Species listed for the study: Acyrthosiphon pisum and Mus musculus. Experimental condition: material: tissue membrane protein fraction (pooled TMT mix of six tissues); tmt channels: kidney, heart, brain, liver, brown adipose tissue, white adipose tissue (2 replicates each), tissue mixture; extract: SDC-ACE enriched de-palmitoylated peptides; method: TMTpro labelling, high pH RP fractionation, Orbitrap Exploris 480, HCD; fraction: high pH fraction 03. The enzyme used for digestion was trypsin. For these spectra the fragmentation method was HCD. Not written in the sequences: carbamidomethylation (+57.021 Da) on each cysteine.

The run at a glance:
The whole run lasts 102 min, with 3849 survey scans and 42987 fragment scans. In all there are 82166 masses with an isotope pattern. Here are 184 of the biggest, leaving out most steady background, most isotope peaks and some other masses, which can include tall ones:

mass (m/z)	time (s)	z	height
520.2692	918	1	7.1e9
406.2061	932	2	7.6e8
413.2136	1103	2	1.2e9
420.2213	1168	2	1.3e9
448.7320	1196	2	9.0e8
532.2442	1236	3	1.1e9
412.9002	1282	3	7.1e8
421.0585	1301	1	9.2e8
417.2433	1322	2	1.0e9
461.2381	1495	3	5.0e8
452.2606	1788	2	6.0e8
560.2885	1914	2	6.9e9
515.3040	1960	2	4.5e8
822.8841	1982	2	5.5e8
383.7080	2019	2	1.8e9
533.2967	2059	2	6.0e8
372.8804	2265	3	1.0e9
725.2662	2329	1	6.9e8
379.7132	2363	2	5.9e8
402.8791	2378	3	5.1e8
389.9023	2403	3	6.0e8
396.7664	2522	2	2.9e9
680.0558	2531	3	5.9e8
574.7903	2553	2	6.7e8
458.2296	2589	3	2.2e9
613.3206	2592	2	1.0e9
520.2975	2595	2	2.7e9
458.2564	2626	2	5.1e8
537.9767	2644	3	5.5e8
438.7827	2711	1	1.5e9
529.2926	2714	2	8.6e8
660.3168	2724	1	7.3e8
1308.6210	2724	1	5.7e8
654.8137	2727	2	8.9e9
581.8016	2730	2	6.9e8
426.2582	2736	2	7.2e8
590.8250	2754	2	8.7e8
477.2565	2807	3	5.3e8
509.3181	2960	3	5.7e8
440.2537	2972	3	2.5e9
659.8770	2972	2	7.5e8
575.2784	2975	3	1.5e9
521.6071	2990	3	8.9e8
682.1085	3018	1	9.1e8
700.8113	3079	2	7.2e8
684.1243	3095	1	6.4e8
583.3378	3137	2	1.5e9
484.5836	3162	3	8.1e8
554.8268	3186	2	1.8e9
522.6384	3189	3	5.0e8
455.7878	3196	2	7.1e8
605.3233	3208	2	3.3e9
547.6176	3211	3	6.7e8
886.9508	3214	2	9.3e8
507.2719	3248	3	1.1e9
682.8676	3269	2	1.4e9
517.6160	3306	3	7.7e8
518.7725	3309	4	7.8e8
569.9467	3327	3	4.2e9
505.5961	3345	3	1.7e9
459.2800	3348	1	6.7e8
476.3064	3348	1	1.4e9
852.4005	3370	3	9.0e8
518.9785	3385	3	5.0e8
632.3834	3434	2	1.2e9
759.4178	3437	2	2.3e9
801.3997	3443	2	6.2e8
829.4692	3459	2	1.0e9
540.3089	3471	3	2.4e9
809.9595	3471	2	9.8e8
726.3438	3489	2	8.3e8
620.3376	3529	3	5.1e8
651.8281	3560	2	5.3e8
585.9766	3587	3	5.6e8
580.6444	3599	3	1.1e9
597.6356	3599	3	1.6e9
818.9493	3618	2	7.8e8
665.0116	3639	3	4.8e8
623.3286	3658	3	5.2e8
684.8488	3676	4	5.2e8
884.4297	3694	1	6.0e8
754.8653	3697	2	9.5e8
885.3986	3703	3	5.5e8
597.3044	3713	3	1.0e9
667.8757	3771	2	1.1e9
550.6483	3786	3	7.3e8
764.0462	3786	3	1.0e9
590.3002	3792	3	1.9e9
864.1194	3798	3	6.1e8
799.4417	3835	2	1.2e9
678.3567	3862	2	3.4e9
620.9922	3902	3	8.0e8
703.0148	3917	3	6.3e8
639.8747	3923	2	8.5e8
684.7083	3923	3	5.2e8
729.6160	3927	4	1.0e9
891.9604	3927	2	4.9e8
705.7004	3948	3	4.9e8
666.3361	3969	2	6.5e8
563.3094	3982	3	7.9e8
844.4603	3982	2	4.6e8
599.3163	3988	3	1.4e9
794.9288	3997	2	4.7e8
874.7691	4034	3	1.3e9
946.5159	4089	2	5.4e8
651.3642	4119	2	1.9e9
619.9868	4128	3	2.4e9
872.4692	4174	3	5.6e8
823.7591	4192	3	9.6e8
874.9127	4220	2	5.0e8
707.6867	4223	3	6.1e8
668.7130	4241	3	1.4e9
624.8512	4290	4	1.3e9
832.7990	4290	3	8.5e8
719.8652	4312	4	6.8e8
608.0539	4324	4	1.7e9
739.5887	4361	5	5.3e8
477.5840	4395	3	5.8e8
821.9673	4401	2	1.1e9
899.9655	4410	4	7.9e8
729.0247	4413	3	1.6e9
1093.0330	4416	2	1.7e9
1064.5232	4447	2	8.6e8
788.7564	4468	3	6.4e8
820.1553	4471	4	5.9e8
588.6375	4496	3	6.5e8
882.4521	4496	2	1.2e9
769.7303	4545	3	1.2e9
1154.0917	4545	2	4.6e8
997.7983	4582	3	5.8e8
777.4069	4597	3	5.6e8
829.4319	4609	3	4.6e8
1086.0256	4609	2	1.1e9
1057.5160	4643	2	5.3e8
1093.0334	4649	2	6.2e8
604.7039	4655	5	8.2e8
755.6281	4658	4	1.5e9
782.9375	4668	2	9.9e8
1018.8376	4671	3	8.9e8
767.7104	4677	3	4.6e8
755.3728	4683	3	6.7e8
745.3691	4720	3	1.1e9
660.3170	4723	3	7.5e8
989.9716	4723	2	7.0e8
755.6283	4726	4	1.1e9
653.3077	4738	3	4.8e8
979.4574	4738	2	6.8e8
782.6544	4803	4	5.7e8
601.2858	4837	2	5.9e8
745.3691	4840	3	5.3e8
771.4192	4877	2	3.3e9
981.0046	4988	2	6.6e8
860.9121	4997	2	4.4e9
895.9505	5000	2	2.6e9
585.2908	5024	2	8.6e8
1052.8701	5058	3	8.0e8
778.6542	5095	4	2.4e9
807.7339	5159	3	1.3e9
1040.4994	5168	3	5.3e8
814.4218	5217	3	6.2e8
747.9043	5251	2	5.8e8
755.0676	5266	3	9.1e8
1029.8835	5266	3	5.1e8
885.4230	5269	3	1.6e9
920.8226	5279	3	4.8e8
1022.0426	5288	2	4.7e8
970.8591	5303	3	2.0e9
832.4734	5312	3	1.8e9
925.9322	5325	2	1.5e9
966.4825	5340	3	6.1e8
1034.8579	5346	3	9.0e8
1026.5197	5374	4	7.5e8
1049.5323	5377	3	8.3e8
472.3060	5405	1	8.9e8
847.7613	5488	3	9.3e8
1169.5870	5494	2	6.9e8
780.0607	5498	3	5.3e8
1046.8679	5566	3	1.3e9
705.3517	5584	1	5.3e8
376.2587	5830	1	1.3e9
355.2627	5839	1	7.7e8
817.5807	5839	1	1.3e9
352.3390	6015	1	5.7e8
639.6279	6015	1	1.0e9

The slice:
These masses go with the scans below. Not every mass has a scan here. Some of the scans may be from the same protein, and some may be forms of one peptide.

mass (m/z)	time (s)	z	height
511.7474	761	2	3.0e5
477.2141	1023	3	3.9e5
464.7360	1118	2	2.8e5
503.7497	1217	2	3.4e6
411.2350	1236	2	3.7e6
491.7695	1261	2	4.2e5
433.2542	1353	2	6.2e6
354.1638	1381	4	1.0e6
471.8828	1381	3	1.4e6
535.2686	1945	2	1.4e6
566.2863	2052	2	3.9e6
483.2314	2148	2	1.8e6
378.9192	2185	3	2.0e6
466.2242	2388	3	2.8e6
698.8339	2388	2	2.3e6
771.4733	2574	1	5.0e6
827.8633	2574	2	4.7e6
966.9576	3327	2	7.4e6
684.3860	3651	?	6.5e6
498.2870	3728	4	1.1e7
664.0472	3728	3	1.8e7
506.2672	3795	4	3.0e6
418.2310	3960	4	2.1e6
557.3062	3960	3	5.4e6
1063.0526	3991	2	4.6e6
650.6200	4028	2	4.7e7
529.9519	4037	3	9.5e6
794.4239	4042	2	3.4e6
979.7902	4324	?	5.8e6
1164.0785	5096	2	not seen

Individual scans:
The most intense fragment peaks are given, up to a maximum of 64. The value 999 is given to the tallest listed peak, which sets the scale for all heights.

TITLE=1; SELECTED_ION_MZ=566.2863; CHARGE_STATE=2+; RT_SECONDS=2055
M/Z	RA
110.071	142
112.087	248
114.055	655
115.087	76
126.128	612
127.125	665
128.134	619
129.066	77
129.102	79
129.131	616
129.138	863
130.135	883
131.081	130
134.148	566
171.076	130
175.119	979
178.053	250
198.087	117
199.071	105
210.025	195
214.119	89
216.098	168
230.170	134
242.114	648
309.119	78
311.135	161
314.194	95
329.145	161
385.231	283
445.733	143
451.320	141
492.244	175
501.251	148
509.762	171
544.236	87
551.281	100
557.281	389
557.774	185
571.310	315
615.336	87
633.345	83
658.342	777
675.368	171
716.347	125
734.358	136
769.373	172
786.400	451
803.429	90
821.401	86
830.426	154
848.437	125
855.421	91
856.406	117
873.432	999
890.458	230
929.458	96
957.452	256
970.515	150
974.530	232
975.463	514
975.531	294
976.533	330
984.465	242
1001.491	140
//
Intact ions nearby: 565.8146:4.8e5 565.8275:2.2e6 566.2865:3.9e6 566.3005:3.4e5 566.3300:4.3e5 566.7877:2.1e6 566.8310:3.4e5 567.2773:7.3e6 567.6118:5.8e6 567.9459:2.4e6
Suggested sequence: [+42.0106]-AQSQSWARR [0.99]
Protein: Mitochondrial inner membrane protease subunit 2 (Immp2l, Q8BPT6)
Ion assignments: 873.432 -> y7-17, 175.119 -> y1, 658.342 -> y5-17, 114.055 -> b1, 242.114 -> b2, 786.400 -> y6-17, 557.281 -> parent-18^2+, 571.310 -> y4-17, 385.231 -> y3-17, 957.452 -> b8, 112.087 -> R-17 immonium, 890.458 -> y7, 557.774 -> parent-17^2+, 509.762 -> y8^2+, 675.368 -> y5, 216.098 -> internal QS, 311.135 -> b3-18, 329.145 -> b3, 501.251 -> y8-17^2+, 445.733 -> y7^2+, 1001.491 -> y8-17, 198.087 -> internal QS-18, 929.458 -> a8, 314.194 -> y2-17, 803.429 -> y6, 214.119 -> a2, 544.236 -> b5

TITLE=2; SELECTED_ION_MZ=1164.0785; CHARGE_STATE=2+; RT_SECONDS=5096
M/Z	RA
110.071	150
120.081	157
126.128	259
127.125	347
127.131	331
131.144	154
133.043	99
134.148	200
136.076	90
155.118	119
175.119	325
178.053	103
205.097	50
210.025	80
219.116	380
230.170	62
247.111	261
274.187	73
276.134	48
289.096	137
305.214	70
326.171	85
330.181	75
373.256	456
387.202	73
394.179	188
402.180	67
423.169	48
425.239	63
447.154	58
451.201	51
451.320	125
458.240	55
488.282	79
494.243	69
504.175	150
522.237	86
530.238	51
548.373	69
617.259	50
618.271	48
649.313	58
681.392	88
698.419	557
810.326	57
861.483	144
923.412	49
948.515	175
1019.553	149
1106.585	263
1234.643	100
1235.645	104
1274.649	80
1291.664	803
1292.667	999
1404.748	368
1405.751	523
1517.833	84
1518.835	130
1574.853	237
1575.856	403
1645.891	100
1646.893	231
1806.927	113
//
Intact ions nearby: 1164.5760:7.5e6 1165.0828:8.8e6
Suggested sequence: M[+15.9949]VFGACAGLIGQSASYPLDVVR [0.99]
Protein: Mitochondrial coenzyme A transporter SLC25A42 (Slc25a42, Q8R0Y8)
Ion assignments: 1292.667 -> y12 13C, 1291.664 -> y12, 698.419 -> y6, 1405.751 -> y13 13C, 373.256 -> y3, 1575.856 -> y15 13C, 219.116 -> a2, 1404.748 -> y13, 175.119 -> y1, 1106.585 -> y10, 247.111 -> b2, 1574.853 -> y15, 394.179 -> b3, 948.515 -> y8, 120.081 -> F immonium, 1019.553 -> y9, 861.483 -> y7, 289.096 -> internal GAC, 1518.835 -> y14 13C, 1235.645 -> y11 13C, 1234.643 -> y11, 1645.891 -> y16, 133.043 -> C(cam) immonium, 136.076 -> Y immonium, 681.392 -> y6-17, 522.237 -> b5, 326.171 -> internal PLD, 1517.833 -> y14, 1274.649 -> y12-17, 488.282 -> y4, 330.181 -> b3-64, 274.187 -> y2, 387.202 -> b4-64, 494.243 -> a5, 402.180 -> internal CAGL, 425.239 -> internal PLDV, 810.326 -> b8, 458.240 -> b5-64, 451.201 -> b4, 205.097 -> internal FG, 923.412 -> b9, 276.134 -> internal FGA, 618.271 -> b6-64

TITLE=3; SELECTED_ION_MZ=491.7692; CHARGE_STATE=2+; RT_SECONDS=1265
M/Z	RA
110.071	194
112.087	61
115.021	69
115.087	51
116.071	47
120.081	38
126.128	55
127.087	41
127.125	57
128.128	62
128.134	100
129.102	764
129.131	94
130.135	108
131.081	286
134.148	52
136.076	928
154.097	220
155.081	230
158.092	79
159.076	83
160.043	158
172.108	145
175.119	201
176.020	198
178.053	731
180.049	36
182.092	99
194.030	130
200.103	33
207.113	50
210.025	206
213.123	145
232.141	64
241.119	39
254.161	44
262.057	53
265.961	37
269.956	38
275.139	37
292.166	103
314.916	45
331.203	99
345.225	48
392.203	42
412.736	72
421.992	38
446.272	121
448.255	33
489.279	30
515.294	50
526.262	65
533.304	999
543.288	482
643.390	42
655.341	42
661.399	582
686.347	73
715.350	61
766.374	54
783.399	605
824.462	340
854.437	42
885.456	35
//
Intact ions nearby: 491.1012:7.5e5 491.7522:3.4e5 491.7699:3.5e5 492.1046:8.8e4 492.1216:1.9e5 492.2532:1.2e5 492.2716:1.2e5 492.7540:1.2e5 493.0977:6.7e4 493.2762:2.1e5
Suggested sequence: SAYKSTIGR [0.99]
Protein: Annexin A4 (Anxa4, P97429)
Ion assignments: 533.304 -> y5, 136.076 -> Y immonium, 661.399 -> y6, 824.462 -> y7, 131.081 -> a2, 175.119 -> y1, 446.272 -> y4, 331.203 -> y6^2+, 159.076 -> b2, 158.092 -> y1-17, 412.736 -> y7^2+, 232.141 -> y2, 112.087 -> R-17 immonium, 515.294 -> y5-18, 345.225 -> y3, 643.390 -> y6-18, 448.255 -> y8^2+

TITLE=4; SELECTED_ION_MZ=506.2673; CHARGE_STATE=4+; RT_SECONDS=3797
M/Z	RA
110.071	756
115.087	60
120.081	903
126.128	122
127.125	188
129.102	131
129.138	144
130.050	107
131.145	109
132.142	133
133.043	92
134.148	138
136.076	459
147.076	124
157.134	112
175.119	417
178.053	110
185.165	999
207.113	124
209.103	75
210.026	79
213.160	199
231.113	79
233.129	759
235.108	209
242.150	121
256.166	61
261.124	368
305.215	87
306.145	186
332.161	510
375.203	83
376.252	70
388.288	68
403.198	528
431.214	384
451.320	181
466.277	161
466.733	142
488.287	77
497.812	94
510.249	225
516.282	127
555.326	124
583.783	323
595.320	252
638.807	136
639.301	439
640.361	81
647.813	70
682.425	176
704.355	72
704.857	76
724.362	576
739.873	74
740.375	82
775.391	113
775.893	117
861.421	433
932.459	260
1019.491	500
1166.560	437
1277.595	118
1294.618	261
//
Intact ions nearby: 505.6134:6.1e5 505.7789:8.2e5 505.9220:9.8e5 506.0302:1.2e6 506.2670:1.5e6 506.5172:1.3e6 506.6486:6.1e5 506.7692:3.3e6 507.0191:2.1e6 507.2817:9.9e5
Suggested sequence: VIPYAAIQFSAHEEYKR [0.99]
Protein: Mitochondrial coenzyme A transporter SLC25A42 (Slc25a42, Q8R0Y8)
Ion assignments: 185.165 -> a2, 120.081 -> F immonium, 233.129 -> internal PY-28, 110.071 -> H immonium, 724.362 -> y5, 403.198 -> internal PYAA, 332.161 -> internal PYA, 1019.491 -> y8, 136.076 -> Y immonium, 639.301 -> y10-17^2+, 1166.560 -> y9, 861.421 -> y6, 175.119 -> y1, 431.214 -> y6^2+, 261.124 -> internal PY, 583.783 -> y9^2+, 1294.618 -> y10, 932.459 -> y7, 595.320 -> y4, 510.249 -> y8^2+, 235.108 -> internal YA, 213.160 -> b2, 306.145 -> internal YAA, 466.277 -> y3, 466.733 -> y7^2+, 638.807 -> y10-18^2+, 516.282 -> internal PYAAI, 207.113 -> internal YA-28, 242.150 -> internal IQ, 1277.595 -> y10-17, 775.893 -> y13^2+ 13C, 775.391 -> y13^2+, 740.375 -> y12^2+ 13C, 704.857 -> y11^2+ 13C, 209.103 -> internal AH, 739.873 -> y12^2+, 704.355 -> y11^2+, 647.813 -> y10^2+, 256.166 -> internal AAI

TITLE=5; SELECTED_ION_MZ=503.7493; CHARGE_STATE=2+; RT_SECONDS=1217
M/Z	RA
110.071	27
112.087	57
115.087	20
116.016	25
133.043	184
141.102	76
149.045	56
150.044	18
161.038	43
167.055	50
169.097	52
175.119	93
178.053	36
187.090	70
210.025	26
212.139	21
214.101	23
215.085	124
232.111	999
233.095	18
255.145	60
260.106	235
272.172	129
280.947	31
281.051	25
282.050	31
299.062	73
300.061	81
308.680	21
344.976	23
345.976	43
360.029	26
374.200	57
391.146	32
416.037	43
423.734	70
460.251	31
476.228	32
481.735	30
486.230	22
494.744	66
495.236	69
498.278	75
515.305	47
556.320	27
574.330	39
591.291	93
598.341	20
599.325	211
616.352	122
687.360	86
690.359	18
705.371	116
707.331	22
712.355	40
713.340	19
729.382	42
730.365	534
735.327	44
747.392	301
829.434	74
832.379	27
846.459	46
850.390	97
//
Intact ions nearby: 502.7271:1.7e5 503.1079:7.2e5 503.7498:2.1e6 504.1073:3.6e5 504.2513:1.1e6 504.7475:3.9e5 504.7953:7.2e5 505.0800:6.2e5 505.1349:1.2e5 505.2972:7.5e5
Suggested sequence: CVMTSRPR [0.99]
Protein: Small ribosomal subunit protein uS14m (Mrps14, Q9CR88)
Ion assignments: 232.111 -> a2, 730.365 -> y6-17, 747.392 -> y6, 260.106 -> b2, 599.325 -> y5-17, 133.043 -> a1, 272.172 -> y2, 215.085 -> internal MT-18, 616.352 -> y5, 175.119 -> y1, 498.278 -> y4-17, 829.434 -> y7-17, 423.734 -> y7^2+, 495.236 -> parent-17^2+, 494.744 -> parent-18^2+, 255.145 -> y2-17, 112.087 -> R-17 immonium, 374.200 -> y6^2+, 515.305 -> y4, 846.459 -> y7, 735.327 -> b6, 729.382 -> y6-18, 391.146 -> b3, 476.228 -> internal MTSR, 832.379 -> b7, 707.331 -> a6, 308.680 -> y5^2+, 598.341 -> y5-18, 233.095 -> internal MT

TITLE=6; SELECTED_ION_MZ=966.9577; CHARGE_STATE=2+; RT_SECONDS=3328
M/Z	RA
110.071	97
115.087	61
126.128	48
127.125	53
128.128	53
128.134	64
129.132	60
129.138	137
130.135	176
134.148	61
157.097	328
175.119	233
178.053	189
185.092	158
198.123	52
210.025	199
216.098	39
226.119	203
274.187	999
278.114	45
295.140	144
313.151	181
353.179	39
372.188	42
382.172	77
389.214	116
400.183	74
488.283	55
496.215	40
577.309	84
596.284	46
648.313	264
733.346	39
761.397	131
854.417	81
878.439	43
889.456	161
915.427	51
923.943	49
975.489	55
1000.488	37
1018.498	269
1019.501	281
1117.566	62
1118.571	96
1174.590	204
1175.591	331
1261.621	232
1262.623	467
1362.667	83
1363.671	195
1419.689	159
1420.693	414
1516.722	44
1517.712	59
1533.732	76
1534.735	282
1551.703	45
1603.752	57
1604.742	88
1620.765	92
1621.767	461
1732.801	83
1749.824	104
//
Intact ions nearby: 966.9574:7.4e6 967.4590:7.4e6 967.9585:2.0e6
Suggested sequence: SPQSNGTSGVEQICVDVR [0.99]
Protein: Neuronal membrane glycoprotein M6-b (Gpm6b, P35803)
Ion assignments: 274.187 -> y2, 157.097 -> a2, 1019.501 -> y8 13C, 1018.498 -> y8, 648.313 -> y5, 175.119 -> y1, 1261.621 -> y11, 1174.590 -> y10, 226.119 -> internal PQ, 313.151 -> b3, 889.456 -> y7, 1419.689 -> y13, 185.092 -> b2, 295.140 -> b3-18, 761.397 -> y6, 389.214 -> y3, 1620.765 -> y15, 1604.742 -> y15-17 13C, 1362.667 -> y12, 382.172 -> b4-18, 1533.732 -> y14, 400.183 -> b4, 1117.566 -> y9, 1603.752 -> y15-17, 488.283 -> y4, 198.123 -> internal PQ-28, 372.188 -> y3-17, 496.215 -> b5-18, 216.098 -> internal QS, 1000.488 -> y8-18

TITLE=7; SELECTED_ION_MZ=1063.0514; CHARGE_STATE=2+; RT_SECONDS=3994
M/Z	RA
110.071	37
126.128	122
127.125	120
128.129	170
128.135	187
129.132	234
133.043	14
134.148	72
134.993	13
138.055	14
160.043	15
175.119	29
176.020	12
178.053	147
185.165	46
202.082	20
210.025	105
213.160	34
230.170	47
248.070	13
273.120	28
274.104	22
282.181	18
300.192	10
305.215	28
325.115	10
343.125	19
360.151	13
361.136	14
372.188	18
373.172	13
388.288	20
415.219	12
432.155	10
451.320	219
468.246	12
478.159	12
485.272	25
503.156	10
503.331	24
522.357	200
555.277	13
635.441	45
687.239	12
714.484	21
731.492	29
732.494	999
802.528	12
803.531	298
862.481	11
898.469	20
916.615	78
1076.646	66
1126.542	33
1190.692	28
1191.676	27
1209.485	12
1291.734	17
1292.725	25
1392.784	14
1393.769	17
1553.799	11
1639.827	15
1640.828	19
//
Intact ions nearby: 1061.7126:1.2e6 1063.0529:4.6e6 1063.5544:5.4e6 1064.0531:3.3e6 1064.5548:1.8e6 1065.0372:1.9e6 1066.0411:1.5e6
Suggested sequence: unassigned

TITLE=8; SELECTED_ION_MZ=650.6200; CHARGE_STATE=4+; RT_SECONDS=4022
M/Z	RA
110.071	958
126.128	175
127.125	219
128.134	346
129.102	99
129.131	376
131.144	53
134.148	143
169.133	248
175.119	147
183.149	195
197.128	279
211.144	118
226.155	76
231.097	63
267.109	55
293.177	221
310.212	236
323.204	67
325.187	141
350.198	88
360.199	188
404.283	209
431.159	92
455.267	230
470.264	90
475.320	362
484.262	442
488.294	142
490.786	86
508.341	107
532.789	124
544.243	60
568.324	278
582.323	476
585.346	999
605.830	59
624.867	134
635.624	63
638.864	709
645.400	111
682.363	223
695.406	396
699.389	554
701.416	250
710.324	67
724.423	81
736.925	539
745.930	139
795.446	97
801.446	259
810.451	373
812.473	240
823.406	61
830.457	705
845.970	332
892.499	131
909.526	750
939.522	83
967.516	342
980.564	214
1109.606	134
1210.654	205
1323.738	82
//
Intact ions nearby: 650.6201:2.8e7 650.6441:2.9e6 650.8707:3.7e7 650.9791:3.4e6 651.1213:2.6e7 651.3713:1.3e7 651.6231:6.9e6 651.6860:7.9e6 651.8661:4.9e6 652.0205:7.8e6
Suggested sequence: no confident match

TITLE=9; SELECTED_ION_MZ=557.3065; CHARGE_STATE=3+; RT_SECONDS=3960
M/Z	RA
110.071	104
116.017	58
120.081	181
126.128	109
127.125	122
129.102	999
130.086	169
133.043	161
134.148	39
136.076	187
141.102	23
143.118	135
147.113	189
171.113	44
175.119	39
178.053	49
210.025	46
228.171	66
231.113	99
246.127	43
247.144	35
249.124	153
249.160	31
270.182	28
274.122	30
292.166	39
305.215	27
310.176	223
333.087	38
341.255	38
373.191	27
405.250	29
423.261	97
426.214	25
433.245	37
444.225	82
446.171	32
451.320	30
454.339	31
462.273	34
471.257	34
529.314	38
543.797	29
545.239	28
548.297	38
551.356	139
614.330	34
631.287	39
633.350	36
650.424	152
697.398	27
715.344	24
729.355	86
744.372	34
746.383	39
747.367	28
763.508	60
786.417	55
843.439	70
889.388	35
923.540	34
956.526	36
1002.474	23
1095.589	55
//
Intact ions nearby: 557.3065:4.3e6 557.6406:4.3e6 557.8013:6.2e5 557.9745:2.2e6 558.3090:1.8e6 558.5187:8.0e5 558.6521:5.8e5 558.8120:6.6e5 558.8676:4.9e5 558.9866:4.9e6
Suggested sequence: EFKGLGDCLVKIYK [0.99]
Protein: ADP/ATP translocase 2 (Slc25a5, P51881)
Ion assignments: 129.102 -> y1-18, 310.176 -> y2, 147.113 -> y1, 136.076 -> Y immonium, 120.081 -> F immonium, 130.086 -> y1-17, 133.043 -> C(cam) immonium, 249.124 -> a2, 650.424 -> y5, 551.356 -> y4, 143.118 -> internal GL-28, 423.261 -> y3, 729.355 -> b7-18, 444.225 -> b4-18, 228.171 -> internal VK, 763.508 -> y6, 1095.589 -> y9, 171.113 -> internal GL, 246.127 -> internal CL-28, 292.166 -> y2-18, 341.255 -> internal LVK, 548.297 -> y9^2+, 333.087 -> internal GDC, 633.350 -> y11^2+, 889.388 -> b8-18, 462.273 -> y7^2+, 614.330 -> b6-18, 923.540 -> y7, 446.171 -> internal LGDC, 454.339 -> internal LVKI, 274.122 -> internal CL, 405.250 -> y3-18, 747.367 -> b7, 373.191 -> internal CLV, 697.398 -> y12^2+, 1002.474 -> b9-18

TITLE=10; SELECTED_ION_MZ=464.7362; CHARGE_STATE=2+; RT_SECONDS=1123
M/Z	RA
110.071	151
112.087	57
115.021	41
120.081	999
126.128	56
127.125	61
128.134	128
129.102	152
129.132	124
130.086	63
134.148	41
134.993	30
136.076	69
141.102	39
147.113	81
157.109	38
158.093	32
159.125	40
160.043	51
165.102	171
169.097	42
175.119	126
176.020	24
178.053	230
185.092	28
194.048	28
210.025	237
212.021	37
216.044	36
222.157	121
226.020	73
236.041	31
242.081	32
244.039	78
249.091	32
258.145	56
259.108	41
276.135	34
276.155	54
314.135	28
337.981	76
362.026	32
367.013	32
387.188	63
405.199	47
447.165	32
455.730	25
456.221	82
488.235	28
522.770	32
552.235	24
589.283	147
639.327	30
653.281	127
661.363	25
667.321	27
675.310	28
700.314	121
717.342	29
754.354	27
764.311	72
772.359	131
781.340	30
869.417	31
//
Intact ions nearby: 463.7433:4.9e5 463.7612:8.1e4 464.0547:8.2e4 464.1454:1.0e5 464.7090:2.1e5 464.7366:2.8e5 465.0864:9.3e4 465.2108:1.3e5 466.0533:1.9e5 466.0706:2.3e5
Suggested sequence: RPYSYSR [0.90]
Protein: Sphingomyelin phosphodiesterase 3 (Smpd3, Q9JJY3)
Ion assignments: 772.359 -> y6, 175.119 -> y1, 456.221 -> parent-17^2+, 136.076 -> Y immonium, 112.087 -> R-17 immonium, 157.109 -> y1-18, 158.093 -> y1-17, 639.327 -> a5, 675.310 -> y5, 667.321 -> b5, 754.354 -> b6, 455.730 -> parent-18^2+

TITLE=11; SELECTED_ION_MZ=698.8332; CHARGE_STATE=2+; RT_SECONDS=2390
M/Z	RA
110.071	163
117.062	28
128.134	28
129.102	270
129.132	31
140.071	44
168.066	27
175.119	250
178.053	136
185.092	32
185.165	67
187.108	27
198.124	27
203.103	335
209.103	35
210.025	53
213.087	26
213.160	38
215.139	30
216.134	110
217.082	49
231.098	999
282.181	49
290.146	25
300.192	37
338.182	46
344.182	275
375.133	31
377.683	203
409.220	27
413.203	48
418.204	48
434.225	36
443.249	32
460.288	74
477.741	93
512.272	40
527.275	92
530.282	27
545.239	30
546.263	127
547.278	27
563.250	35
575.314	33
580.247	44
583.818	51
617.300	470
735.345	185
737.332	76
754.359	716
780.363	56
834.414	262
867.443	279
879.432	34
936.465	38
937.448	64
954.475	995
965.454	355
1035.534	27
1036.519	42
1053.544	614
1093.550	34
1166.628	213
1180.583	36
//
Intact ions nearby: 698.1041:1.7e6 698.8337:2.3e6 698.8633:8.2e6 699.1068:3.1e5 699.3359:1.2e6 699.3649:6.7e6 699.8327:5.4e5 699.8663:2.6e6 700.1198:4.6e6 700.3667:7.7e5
Suggested sequence: TDSKMVCDVVSR [0.99]
Protein: Guanine nucleotide-binding protein G(o) subunit alpha (Gnao1, P18872)
Ion assignments: 965.454 -> y8, 834.414 -> y7, 175.119 -> y1, 735.345 -> y6, 460.288 -> y4, 217.082 -> b2, 1180.583 -> y10, 563.250 -> b5, 1093.550 -> y9, 575.314 -> y5, 545.239 -> b5-18, 547.278 -> y9^2+
Probable second peptide in the scan: TEIVSLHAQQDR [z=2] - 231.098 -> b2, 290.146 -> y2, 344.182 -> b3, 418.204 -> y3, 443.249 -> b4, 530.282 -> b5, 546.263 -> y4, 617.300 -> y5, 754.359 -> y6, 867.443 -> y7, 954.475 -> y8, 1053.544 -> y9, 1166.628 -> y10

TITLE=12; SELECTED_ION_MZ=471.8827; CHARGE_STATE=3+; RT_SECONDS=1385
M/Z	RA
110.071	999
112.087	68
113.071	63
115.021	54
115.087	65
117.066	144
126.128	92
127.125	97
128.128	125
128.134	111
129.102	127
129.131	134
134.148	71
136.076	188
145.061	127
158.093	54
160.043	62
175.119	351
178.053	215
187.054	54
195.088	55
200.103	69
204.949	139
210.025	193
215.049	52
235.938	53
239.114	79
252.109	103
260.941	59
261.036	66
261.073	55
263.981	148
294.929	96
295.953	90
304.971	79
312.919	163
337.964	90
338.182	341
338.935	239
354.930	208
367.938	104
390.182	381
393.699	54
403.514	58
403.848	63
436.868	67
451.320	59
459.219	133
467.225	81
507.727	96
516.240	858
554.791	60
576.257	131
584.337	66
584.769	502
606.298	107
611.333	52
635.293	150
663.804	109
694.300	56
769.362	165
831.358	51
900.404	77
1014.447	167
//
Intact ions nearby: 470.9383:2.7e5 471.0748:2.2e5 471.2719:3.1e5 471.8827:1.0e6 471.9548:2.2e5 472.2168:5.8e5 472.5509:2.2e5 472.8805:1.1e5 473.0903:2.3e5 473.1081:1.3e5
Suggested sequence: SGTHNMYREYR [0.99]
Protein: Large ribosomal subunit protein eL20 (Rpl18a, P62717)
Ion assignments: 110.071 -> H immonium, 516.240 -> y7^2+, 584.769 -> y8^2+, 390.182 -> y8^3+, 175.119 -> y1, 338.182 -> y2, 136.076 -> Y immonium, 1014.447 -> y7-17, 769.362 -> y5-17, 635.293 -> y9^2+, 117.066 -> a2, 459.219 -> y6^2+, 576.257 -> y8-17^2+, 145.061 -> b2, 663.804 -> y10^2+, 606.298 -> y4-17, 252.109 -> internal HN, 507.727 -> y7-17^2+, 467.225 -> y3, 239.114 -> internal TH, 900.404 -> y6-17, 112.087 -> R-17 immonium, 393.699 -> y5^2+, 158.093 -> y1-17

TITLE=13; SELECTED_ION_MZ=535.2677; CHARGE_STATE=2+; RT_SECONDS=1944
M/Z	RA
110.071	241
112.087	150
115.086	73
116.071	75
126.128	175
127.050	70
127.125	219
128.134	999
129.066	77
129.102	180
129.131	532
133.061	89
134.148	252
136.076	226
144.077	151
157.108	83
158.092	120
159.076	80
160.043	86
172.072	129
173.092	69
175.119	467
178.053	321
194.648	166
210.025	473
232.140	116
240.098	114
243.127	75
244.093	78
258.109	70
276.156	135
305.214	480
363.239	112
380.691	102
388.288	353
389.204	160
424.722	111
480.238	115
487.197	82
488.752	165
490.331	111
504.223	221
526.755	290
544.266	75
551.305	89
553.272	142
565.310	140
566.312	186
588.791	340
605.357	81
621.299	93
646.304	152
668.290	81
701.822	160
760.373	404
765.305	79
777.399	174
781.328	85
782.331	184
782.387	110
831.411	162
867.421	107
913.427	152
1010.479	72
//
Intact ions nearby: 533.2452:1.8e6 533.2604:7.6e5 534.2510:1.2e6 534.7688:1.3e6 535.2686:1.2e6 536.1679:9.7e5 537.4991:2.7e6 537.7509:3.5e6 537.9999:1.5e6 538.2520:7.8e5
Suggested sequence: RMTDYNIR at M+1 [0.80]
Protein: Klotho (Kl, O35082), if the peptide is right
Ion assignments: 175.119 -> y1, 136.076 -> Y immonium, 504.223 -> b4, 566.312 -> y4 13C, 782.331 -> b6 13C, 112.087 -> R-17 immonium, 565.310 -> y4, 158.092 -> y1-17, 781.328 -> b6, 157.108 -> y1-18, 487.197 -> b4-17

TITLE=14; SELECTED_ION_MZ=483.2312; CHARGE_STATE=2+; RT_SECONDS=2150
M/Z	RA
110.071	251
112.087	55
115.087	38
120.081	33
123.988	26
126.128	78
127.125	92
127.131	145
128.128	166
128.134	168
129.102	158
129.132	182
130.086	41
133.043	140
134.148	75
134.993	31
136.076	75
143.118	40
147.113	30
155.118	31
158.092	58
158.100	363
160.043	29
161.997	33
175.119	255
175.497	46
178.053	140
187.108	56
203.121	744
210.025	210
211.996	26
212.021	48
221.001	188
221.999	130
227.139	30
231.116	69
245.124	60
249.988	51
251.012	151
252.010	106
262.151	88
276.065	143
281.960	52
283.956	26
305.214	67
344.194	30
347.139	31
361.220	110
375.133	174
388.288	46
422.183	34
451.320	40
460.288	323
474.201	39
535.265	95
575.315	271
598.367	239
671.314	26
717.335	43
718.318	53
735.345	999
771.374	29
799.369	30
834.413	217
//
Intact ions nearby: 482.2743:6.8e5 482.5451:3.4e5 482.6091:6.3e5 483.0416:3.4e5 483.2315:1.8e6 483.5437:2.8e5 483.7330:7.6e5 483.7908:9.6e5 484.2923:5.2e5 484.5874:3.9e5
Compared with scan 11, the neutral mass is about 431.20 Da lighter. The peaks in common include that scan's y1, y4, y5, y6 and y7.
Suggested sequence: MVCDVVSR [0.99]
Protein: Guanine nucleotide-binding protein G(o) subunit alpha (Gnao1, P18872)
Ion assignments: 735.345 -> y6, 203.121 -> a2, 460.288 -> y4, 575.315 -> y5, 175.119 -> y1, 834.413 -> y7, 375.133 -> internal VCD, 276.065 -> internal CD, 133.043 -> C(cam) immonium, 361.220 -> y3, 262.151 -> y2, 231.116 -> b2, 245.124 -> y2-17, 158.092 -> y1-17, 187.108 -> internal VS, 112.087 -> R-17 immonium, 718.318 -> y6-17, 717.335 -> y6-18, 474.201 -> internal VCDV, 344.194 -> y3-17

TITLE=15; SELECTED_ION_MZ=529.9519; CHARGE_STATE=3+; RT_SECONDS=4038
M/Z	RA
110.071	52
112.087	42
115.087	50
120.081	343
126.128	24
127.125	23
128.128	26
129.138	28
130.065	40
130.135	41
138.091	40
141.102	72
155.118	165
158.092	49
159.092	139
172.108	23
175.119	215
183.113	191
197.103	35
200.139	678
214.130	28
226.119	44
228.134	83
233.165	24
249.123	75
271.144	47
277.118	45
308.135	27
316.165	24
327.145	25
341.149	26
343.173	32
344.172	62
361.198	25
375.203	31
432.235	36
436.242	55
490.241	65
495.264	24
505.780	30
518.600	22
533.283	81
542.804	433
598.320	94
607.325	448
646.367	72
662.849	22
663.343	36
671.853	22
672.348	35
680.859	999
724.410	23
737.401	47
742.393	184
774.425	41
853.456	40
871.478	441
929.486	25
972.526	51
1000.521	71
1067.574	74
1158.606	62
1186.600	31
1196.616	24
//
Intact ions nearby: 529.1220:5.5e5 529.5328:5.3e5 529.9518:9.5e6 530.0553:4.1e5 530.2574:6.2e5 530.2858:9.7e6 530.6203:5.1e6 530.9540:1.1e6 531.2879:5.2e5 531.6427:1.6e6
Suggested sequence: NLFEGRPQLTAWR [0.99]
Protein: Glutathione S-transferase theta-2 (Gstt2, Q61133)
Ion assignments: 680.859 -> y11^2+, 200.139 -> a2, 607.325 -> y10^2+, 871.478 -> y7, 542.804 -> y9^2+, 120.081 -> F immonium, 175.119 -> y1, 159.092 -> W immonium, 598.320 -> y10-18^2+, 228.134 -> b2, 533.283 -> y4, 249.123 -> internal FE-28, 1067.574 -> y9-17, 646.367 -> y5, 490.241 -> internal FEGR, 344.172 -> y2-17, 436.242 -> y7^2+, 158.092 -> y1-17, 737.401 -> y12^2+, 277.118 -> internal FE, 226.119 -> internal PQ, 112.087 -> R-17 immonium, 774.425 -> y6, 432.235 -> y3, 672.348 -> y11-17^2+, 343.173 -> internal EGR, 375.203 -> b3, 505.780 -> y8-17^2+, 214.130 -> internal GR, 361.198 -> y2, 1196.616 -> y10-17, 671.853 -> y11-18^2+

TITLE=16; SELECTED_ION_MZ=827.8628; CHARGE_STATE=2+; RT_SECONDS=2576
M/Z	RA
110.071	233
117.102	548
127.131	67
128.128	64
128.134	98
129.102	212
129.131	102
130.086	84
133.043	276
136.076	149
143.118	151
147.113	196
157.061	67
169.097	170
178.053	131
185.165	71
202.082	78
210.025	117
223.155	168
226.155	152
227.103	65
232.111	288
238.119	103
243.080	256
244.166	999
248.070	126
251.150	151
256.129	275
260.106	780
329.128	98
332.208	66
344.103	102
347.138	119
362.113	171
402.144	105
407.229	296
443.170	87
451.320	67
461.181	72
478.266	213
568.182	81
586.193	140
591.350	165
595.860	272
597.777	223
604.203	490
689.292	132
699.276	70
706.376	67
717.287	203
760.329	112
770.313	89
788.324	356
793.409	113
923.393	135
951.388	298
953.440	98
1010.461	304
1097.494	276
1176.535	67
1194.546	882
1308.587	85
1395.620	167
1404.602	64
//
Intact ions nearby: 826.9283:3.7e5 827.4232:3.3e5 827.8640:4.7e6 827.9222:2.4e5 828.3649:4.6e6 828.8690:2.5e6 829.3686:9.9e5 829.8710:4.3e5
Suggested sequence: VCSNPSGCSDIAYPK [0.99]
Protein: Sodium/myo-inositol cotransporter 2 (Slc5a11, Q8K0E3)
Ion assignments: 244.166 -> y2, 1194.546 -> y11, 260.106 -> b2, 604.203 -> internal PSGCSD, 1010.461 -> y9, 407.229 -> y3, 232.111 -> a2, 133.043 -> C(cam) immonium, 1097.494 -> y10, 597.777 -> y11^2+, 478.266 -> y4, 129.102 -> y1-18, 147.113 -> y1, 362.113 -> internal CSN, 1395.620 -> y13, 591.350 -> y5, 226.155 -> y2-18, 136.076 -> Y immonium, 248.070 -> internal CS, 347.138 -> b3, 793.409 -> y7, 402.144 -> internal PSGC, 344.103 -> internal CSN-18, 953.440 -> y8, 329.128 -> b3-18, 443.170 -> b4-18, 1308.587 -> y12, 130.086 -> y1-17, 202.082 -> internal SN, 461.181 -> b4, 706.376 -> y6, 1176.535 -> y11-18

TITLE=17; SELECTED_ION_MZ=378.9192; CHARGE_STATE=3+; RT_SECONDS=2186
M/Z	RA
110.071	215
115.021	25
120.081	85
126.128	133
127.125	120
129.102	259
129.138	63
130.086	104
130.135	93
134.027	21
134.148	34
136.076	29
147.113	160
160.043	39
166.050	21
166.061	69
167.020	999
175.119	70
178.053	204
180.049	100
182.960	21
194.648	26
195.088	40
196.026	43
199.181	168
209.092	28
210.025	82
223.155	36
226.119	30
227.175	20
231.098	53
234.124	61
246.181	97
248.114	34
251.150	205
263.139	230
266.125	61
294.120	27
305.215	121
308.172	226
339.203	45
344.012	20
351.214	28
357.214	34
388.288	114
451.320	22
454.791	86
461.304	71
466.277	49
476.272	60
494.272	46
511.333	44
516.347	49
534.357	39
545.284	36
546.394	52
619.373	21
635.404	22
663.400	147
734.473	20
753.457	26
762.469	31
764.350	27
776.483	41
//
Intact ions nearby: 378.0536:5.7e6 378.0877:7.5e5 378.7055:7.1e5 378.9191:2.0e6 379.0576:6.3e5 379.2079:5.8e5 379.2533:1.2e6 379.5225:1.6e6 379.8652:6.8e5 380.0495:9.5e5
Suggested sequence: no confident match

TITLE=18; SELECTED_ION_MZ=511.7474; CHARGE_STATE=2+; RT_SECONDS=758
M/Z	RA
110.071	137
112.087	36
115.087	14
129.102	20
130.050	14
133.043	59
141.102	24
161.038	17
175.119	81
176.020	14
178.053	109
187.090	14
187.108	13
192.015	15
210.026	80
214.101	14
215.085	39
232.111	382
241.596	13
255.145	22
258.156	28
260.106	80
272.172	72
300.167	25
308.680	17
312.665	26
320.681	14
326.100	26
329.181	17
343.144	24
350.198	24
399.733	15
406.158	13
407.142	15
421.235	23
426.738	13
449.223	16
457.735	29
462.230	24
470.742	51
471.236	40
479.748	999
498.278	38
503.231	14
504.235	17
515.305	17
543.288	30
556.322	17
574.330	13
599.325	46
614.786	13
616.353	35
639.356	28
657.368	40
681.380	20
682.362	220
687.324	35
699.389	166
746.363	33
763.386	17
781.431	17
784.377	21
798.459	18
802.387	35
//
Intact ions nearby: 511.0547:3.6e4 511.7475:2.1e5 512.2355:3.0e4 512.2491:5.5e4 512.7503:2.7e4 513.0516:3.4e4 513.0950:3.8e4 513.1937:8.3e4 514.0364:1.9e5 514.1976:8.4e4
Compared with scan 5, this peptide measures about 16.00 Da heavier. Shared peaks include that scan's b2, y1, y2, y4, y5 and y5^2+. Moved by the same mass: that scan's b3 to 407.142, y6 to 763.386.
Suggested sequence: CVM[+15.9949]TSRPR [0.99]
Protein: Small ribosomal subunit protein uS14m (Mrps14, Q9CR88)
Ion assignments: 479.748 -> parent-64^2+, 232.111 -> a2, 699.389 -> y6-64, 175.119 -> y1, 260.106 -> b2, 272.172 -> y2, 133.043 -> a1, 599.325 -> y5-17, 498.278 -> y4-17, 112.087 -> R-17 immonium, 687.324 -> b6-64, 616.353 -> y5, 746.363 -> y6-17, 258.156 -> y4^2+, 300.167 -> y5-17^2+, 343.144 -> b3-64, 255.145 -> y2-17, 784.377 -> b7-64, 798.459 -> y7-64, 515.305 -> y4, 308.680 -> y5^2+, 763.386 -> y6, 407.142 -> b3, 503.231 -> parent-17^2+

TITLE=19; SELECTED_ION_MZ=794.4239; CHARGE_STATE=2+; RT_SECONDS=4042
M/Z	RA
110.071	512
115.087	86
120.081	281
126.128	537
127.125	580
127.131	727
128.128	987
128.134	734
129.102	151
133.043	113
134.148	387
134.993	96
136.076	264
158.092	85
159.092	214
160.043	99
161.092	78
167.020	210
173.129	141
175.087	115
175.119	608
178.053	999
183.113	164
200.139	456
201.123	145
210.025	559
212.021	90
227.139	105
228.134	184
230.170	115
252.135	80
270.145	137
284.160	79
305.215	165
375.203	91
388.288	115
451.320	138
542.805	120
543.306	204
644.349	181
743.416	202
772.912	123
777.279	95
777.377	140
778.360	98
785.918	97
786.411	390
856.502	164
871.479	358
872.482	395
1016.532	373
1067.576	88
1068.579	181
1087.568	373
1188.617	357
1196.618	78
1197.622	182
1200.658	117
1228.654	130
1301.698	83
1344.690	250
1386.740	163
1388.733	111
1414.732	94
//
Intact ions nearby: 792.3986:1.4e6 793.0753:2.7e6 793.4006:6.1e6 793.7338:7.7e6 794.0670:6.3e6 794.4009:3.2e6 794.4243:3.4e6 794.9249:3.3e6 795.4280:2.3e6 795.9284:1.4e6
Same neutral mass as scan 15, at another charge and at about the same time. Recurring here: scan 15's b2, b3, y1, y7 and y9^2+.
Suggested sequence: NLFEGRPQLTAWR [0.85]
Protein: Glutathione S-transferase theta-2 (Gstt2, Q61133)
Ion assignments: 175.119 -> y1, 200.139 -> a2, 872.482 -> y7 13C, 871.479 -> y7, 120.081 -> F immonium, 159.092 -> W immonium, 228.134 -> b2, 542.805 -> y9^2+, 375.203 -> b3, 1067.576 -> y9-17, 158.092 -> y1-17, 1196.618 -> y10-17

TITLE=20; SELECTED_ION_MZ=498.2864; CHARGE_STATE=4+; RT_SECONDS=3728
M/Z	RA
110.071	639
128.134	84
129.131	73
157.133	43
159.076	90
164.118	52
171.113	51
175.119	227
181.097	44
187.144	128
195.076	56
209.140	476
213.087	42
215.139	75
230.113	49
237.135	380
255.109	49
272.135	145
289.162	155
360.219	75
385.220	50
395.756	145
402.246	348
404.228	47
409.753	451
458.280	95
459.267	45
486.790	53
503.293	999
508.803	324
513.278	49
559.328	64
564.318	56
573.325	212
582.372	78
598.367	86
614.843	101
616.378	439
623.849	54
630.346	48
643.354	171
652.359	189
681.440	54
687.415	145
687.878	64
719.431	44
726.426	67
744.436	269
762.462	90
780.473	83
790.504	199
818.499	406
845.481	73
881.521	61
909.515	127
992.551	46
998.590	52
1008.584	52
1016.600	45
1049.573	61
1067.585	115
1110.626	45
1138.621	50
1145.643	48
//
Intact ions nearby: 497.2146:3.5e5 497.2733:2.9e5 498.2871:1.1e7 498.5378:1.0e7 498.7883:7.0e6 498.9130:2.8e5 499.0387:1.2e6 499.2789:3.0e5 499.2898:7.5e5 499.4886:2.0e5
Suggested sequence: HVGLRVGVPTETGALTLNR [0.99]
Protein: 3-ketoacyl-CoA thiolase, mitochondrial (Acaa2, Q8BWT1)
Ion assignments: 503.293 -> y4, 110.071 -> H immonium, 209.140 -> a2, 409.753 -> b8^2+, 616.378 -> y5, 818.499 -> b8, 237.135 -> b2, 402.246 -> y3, 508.803 -> b10^2+, 744.436 -> y7, 175.119 -> y1, 573.325 -> b11^2+, 790.504 -> a8, 652.359 -> b13^2+, 643.354 -> b13-18^2+, 289.162 -> y2, 272.135 -> y2-17, 687.415 -> y6, 187.144 -> internal LT-28, 614.843 -> b12-18^2+, 458.280 -> b9^2+, 159.076 -> internal TG, 598.367 -> y5-18, 360.219 -> b7^2+, 215.139 -> internal LT, 845.481 -> y8, 726.426 -> y7-18, 687.878 -> b14^2+, 564.318 -> b11-18^2+, 623.849 -> b12^2+, 998.590 -> b10-18, 171.113 -> internal GL, 385.220 -> y3-17, 230.113 -> internal TGA, 1145.643 -> b11, 1016.600 -> b10, 719.431 -> b7

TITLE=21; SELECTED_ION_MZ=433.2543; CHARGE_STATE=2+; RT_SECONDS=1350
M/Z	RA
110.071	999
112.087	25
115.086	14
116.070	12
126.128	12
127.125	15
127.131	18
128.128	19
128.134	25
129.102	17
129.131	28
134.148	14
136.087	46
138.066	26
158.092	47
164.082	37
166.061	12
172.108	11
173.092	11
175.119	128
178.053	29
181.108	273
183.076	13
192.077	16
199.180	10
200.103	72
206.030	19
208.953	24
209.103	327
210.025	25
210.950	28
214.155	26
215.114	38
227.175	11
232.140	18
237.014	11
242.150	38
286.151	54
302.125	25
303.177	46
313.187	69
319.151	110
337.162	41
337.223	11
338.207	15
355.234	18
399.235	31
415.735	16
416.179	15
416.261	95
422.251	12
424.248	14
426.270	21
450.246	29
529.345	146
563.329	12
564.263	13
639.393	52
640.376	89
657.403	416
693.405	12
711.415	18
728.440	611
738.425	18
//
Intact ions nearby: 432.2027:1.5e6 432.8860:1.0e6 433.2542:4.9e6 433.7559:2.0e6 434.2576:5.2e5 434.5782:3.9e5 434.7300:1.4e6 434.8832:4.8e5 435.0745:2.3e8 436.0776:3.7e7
Suggested sequence: HAQIIAGR [0.99]
Protein: Protein deacetylase HDAC6 (Hdac6, Q9Z2V5)
Ion assignments: 110.071 -> H immonium, 728.440 -> y7, 657.403 -> y6, 209.103 -> b2, 181.108 -> a2, 529.345 -> y5, 175.119 -> y1, 319.151 -> b3-18, 416.261 -> y4, 640.376 -> y6-17, 200.103 -> internal AQ, 313.187 -> internal AQI, 286.151 -> y3-17, 158.092 -> y1-17, 303.177 -> y3, 337.162 -> b3, 215.114 -> y2-17, 242.150 -> internal QI, 399.235 -> y4-17, 450.246 -> b4, 214.155 -> internal QI-28, 112.087 -> R-17 immonium, 426.270 -> internal AQII, 711.415 -> y7-17, 232.140 -> y2, 355.234 -> internal QII, 424.248 -> parent-18^2+, 563.329 -> b5, 422.251 -> a4, 227.175 -> internal II, 172.108 -> internal AQ-28, 199.180 -> internal II-28

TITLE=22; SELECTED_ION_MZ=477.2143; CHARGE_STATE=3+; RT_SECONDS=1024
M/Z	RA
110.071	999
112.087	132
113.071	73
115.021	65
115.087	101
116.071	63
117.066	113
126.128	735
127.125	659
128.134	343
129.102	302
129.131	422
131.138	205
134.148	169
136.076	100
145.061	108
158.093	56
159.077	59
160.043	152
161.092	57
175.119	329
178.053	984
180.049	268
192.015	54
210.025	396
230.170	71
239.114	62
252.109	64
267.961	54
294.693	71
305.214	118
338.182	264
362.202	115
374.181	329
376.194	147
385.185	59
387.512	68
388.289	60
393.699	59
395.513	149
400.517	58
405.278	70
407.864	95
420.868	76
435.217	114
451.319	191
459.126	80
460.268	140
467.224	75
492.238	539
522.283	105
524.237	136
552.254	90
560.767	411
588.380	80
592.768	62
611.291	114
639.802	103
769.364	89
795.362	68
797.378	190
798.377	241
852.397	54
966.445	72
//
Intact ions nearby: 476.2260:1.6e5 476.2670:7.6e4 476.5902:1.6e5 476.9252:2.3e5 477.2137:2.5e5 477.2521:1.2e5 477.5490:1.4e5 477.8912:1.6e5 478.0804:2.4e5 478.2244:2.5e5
Compared with scan 12, the neutral mass is about 15.99 Da heavier. The peaks in common include scan 12's b2, y1, y2, y3 and y5^2+. Moved by the same mass, divided by the ion's charge: that scan's y7^2+ to 524.237, y8^2+ to 592.768, y8^3+ to 395.513.
Suggested sequence: SGTHNM[+15.9949]YREYR [0.99]
Protein: Large ribosomal subunit protein eL20 (Rpl18a, P62717)
Ion assignments: 110.071 -> H immonium, 492.238 -> y7-64^2+, 560.767 -> y8-64^2+, 175.119 -> y1, 338.182 -> y2, 395.513 -> y8^3+, 524.237 -> y7^2+, 112.087 -> R-17 immonium, 117.066 -> a2, 145.061 -> b2, 136.076 -> Y immonium, 769.364 -> y5-17, 467.224 -> y3, 592.768 -> y8^2+, 385.185 -> y5-17^2+, 393.699 -> y5^2+, 158.093 -> y1-17

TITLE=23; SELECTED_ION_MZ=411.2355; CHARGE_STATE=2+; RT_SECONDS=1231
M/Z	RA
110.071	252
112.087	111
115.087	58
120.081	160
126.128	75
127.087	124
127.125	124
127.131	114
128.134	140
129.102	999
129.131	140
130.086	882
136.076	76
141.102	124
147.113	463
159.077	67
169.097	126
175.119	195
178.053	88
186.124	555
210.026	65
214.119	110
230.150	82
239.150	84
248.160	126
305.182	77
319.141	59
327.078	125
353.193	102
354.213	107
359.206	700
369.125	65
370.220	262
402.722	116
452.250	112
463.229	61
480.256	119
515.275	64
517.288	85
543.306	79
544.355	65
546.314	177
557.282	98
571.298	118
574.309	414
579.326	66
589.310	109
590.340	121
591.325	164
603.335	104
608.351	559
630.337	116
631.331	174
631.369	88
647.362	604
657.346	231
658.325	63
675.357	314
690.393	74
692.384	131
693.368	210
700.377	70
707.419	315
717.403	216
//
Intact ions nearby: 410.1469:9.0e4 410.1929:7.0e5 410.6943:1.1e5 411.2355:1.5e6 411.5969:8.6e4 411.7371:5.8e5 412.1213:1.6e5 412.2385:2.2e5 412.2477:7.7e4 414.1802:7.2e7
Suggested sequence: NVRFGTK [0.99]
Protein: 3-ketoacyl-CoA thiolase, mitochondrial (Acaa2, Q8BWT1)
Ion assignments: 129.102 -> y1-18, 130.086 -> y1-17, 647.362 -> a6, 608.351 -> y5, 186.124 -> a2, 147.113 -> y1, 574.309 -> b5, 707.419 -> y6, 675.357 -> b6, 370.220 -> b3, 657.346 -> b6-18, 546.314 -> a5, 591.325 -> y5-17, 120.081 -> F immonium, 248.160 -> y2, 590.340 -> y5-18, 402.722 -> parent-17^2+, 452.250 -> y4, 112.087 -> R-17 immonium, 214.119 -> b2, 354.213 -> y6^2+, 353.193 -> b3-17, 557.282 -> b5-17, 517.288 -> b4, 230.150 -> y2-18, 305.182 -> y3, 690.393 -> y6-17, 159.077 -> internal GT, 658.325 -> b6-17

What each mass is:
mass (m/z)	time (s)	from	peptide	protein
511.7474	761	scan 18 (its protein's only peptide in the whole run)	CVM[+15.9949]TSRPR	Mrps14 (rests on one peptide)
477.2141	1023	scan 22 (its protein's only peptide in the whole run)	SGTHNM[+15.9949]YREYR	Rpl18a (rests on one peptide)
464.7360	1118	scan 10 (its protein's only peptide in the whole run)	RPYSYSR	Smpd3 (rests on one peptide)
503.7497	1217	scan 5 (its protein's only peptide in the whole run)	CVMTSRPR	Mrps14 (rests on one peptide)
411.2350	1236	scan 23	NVRFGTK	Acaa2
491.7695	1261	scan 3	SAYKSTIGR	Anxa4
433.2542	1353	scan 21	HAQIIAGR	Hdac6
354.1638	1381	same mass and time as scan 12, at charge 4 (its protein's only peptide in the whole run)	SGTHNMYREYR	Rpl18a (rests on one peptide)
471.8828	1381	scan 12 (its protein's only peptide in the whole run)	SGTHNMYREYR	Rpl18a (rests on one peptide)
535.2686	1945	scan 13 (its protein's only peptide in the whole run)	RMTDYNIR at M+1 (uncertain)	Kl, if the peptide is right (rests on one peptide)
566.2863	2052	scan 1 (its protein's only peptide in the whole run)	[+42.0106]-AQSQSWARR	Immp2l (rests on one peptide)
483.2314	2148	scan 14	MVCDVVSR	Gnao1
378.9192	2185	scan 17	unknown	-
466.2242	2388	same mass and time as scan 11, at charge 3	TDSKMVCDVVSR	Gnao1
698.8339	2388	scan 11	TDSKMVCDVVSR	Gnao1
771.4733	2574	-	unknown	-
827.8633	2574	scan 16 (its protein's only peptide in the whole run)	VCSNPSGCSDIAYPK	Slc5a11 (rests on one peptide)
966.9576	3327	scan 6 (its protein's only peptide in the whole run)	SPQSNGTSGVEQICVDVR	Gpm6b (rests on one peptide)
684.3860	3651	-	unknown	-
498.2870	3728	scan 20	HVGLRVGVPTETGALTLNR	Acaa2
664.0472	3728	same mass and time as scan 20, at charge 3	HVGLRVGVPTETGALTLNR	Acaa2
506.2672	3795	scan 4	VIPYAAIQFSAHEEYKR	Slc25a42
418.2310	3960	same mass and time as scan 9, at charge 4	EFKGLGDCLVKIYK	Slc25a5
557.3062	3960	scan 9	EFKGLGDCLVKIYK	Slc25a5
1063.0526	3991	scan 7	unknown	-
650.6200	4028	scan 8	unknown	-
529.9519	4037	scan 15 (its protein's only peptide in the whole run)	NLFEGRPQLTAWR	Gstt2 (rests on one peptide)
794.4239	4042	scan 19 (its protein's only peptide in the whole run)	NLFEGRPQLTAWR	Gstt2 (rests on one peptide)
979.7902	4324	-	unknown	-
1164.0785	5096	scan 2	M[+15.9949]VFGACAGLIGQSASYPLDVVR	Slc25a42

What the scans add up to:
- Scans 2 and 4: 2 peptides of Mitochondrial coenzyme A transporter SLC25A42 (Slc25a42, Q8R0Y8). These scans cover residues 100-116 and 230-251 of its 318 residues.
- Scans 11 and 14: 2 peptides of Guanine nucleotide-binding protein G(o) subunit alpha (Gnao1, P18872). These scans cover residues 102-113 of its 354 residues.
- Scans 20 and 23: 2 peptides of 3-ketoacyl-CoA thiolase, mitochondrial (Acaa2, Q8BWT1). These scans cover residues 72-90 and 131-137 of its 397 residues.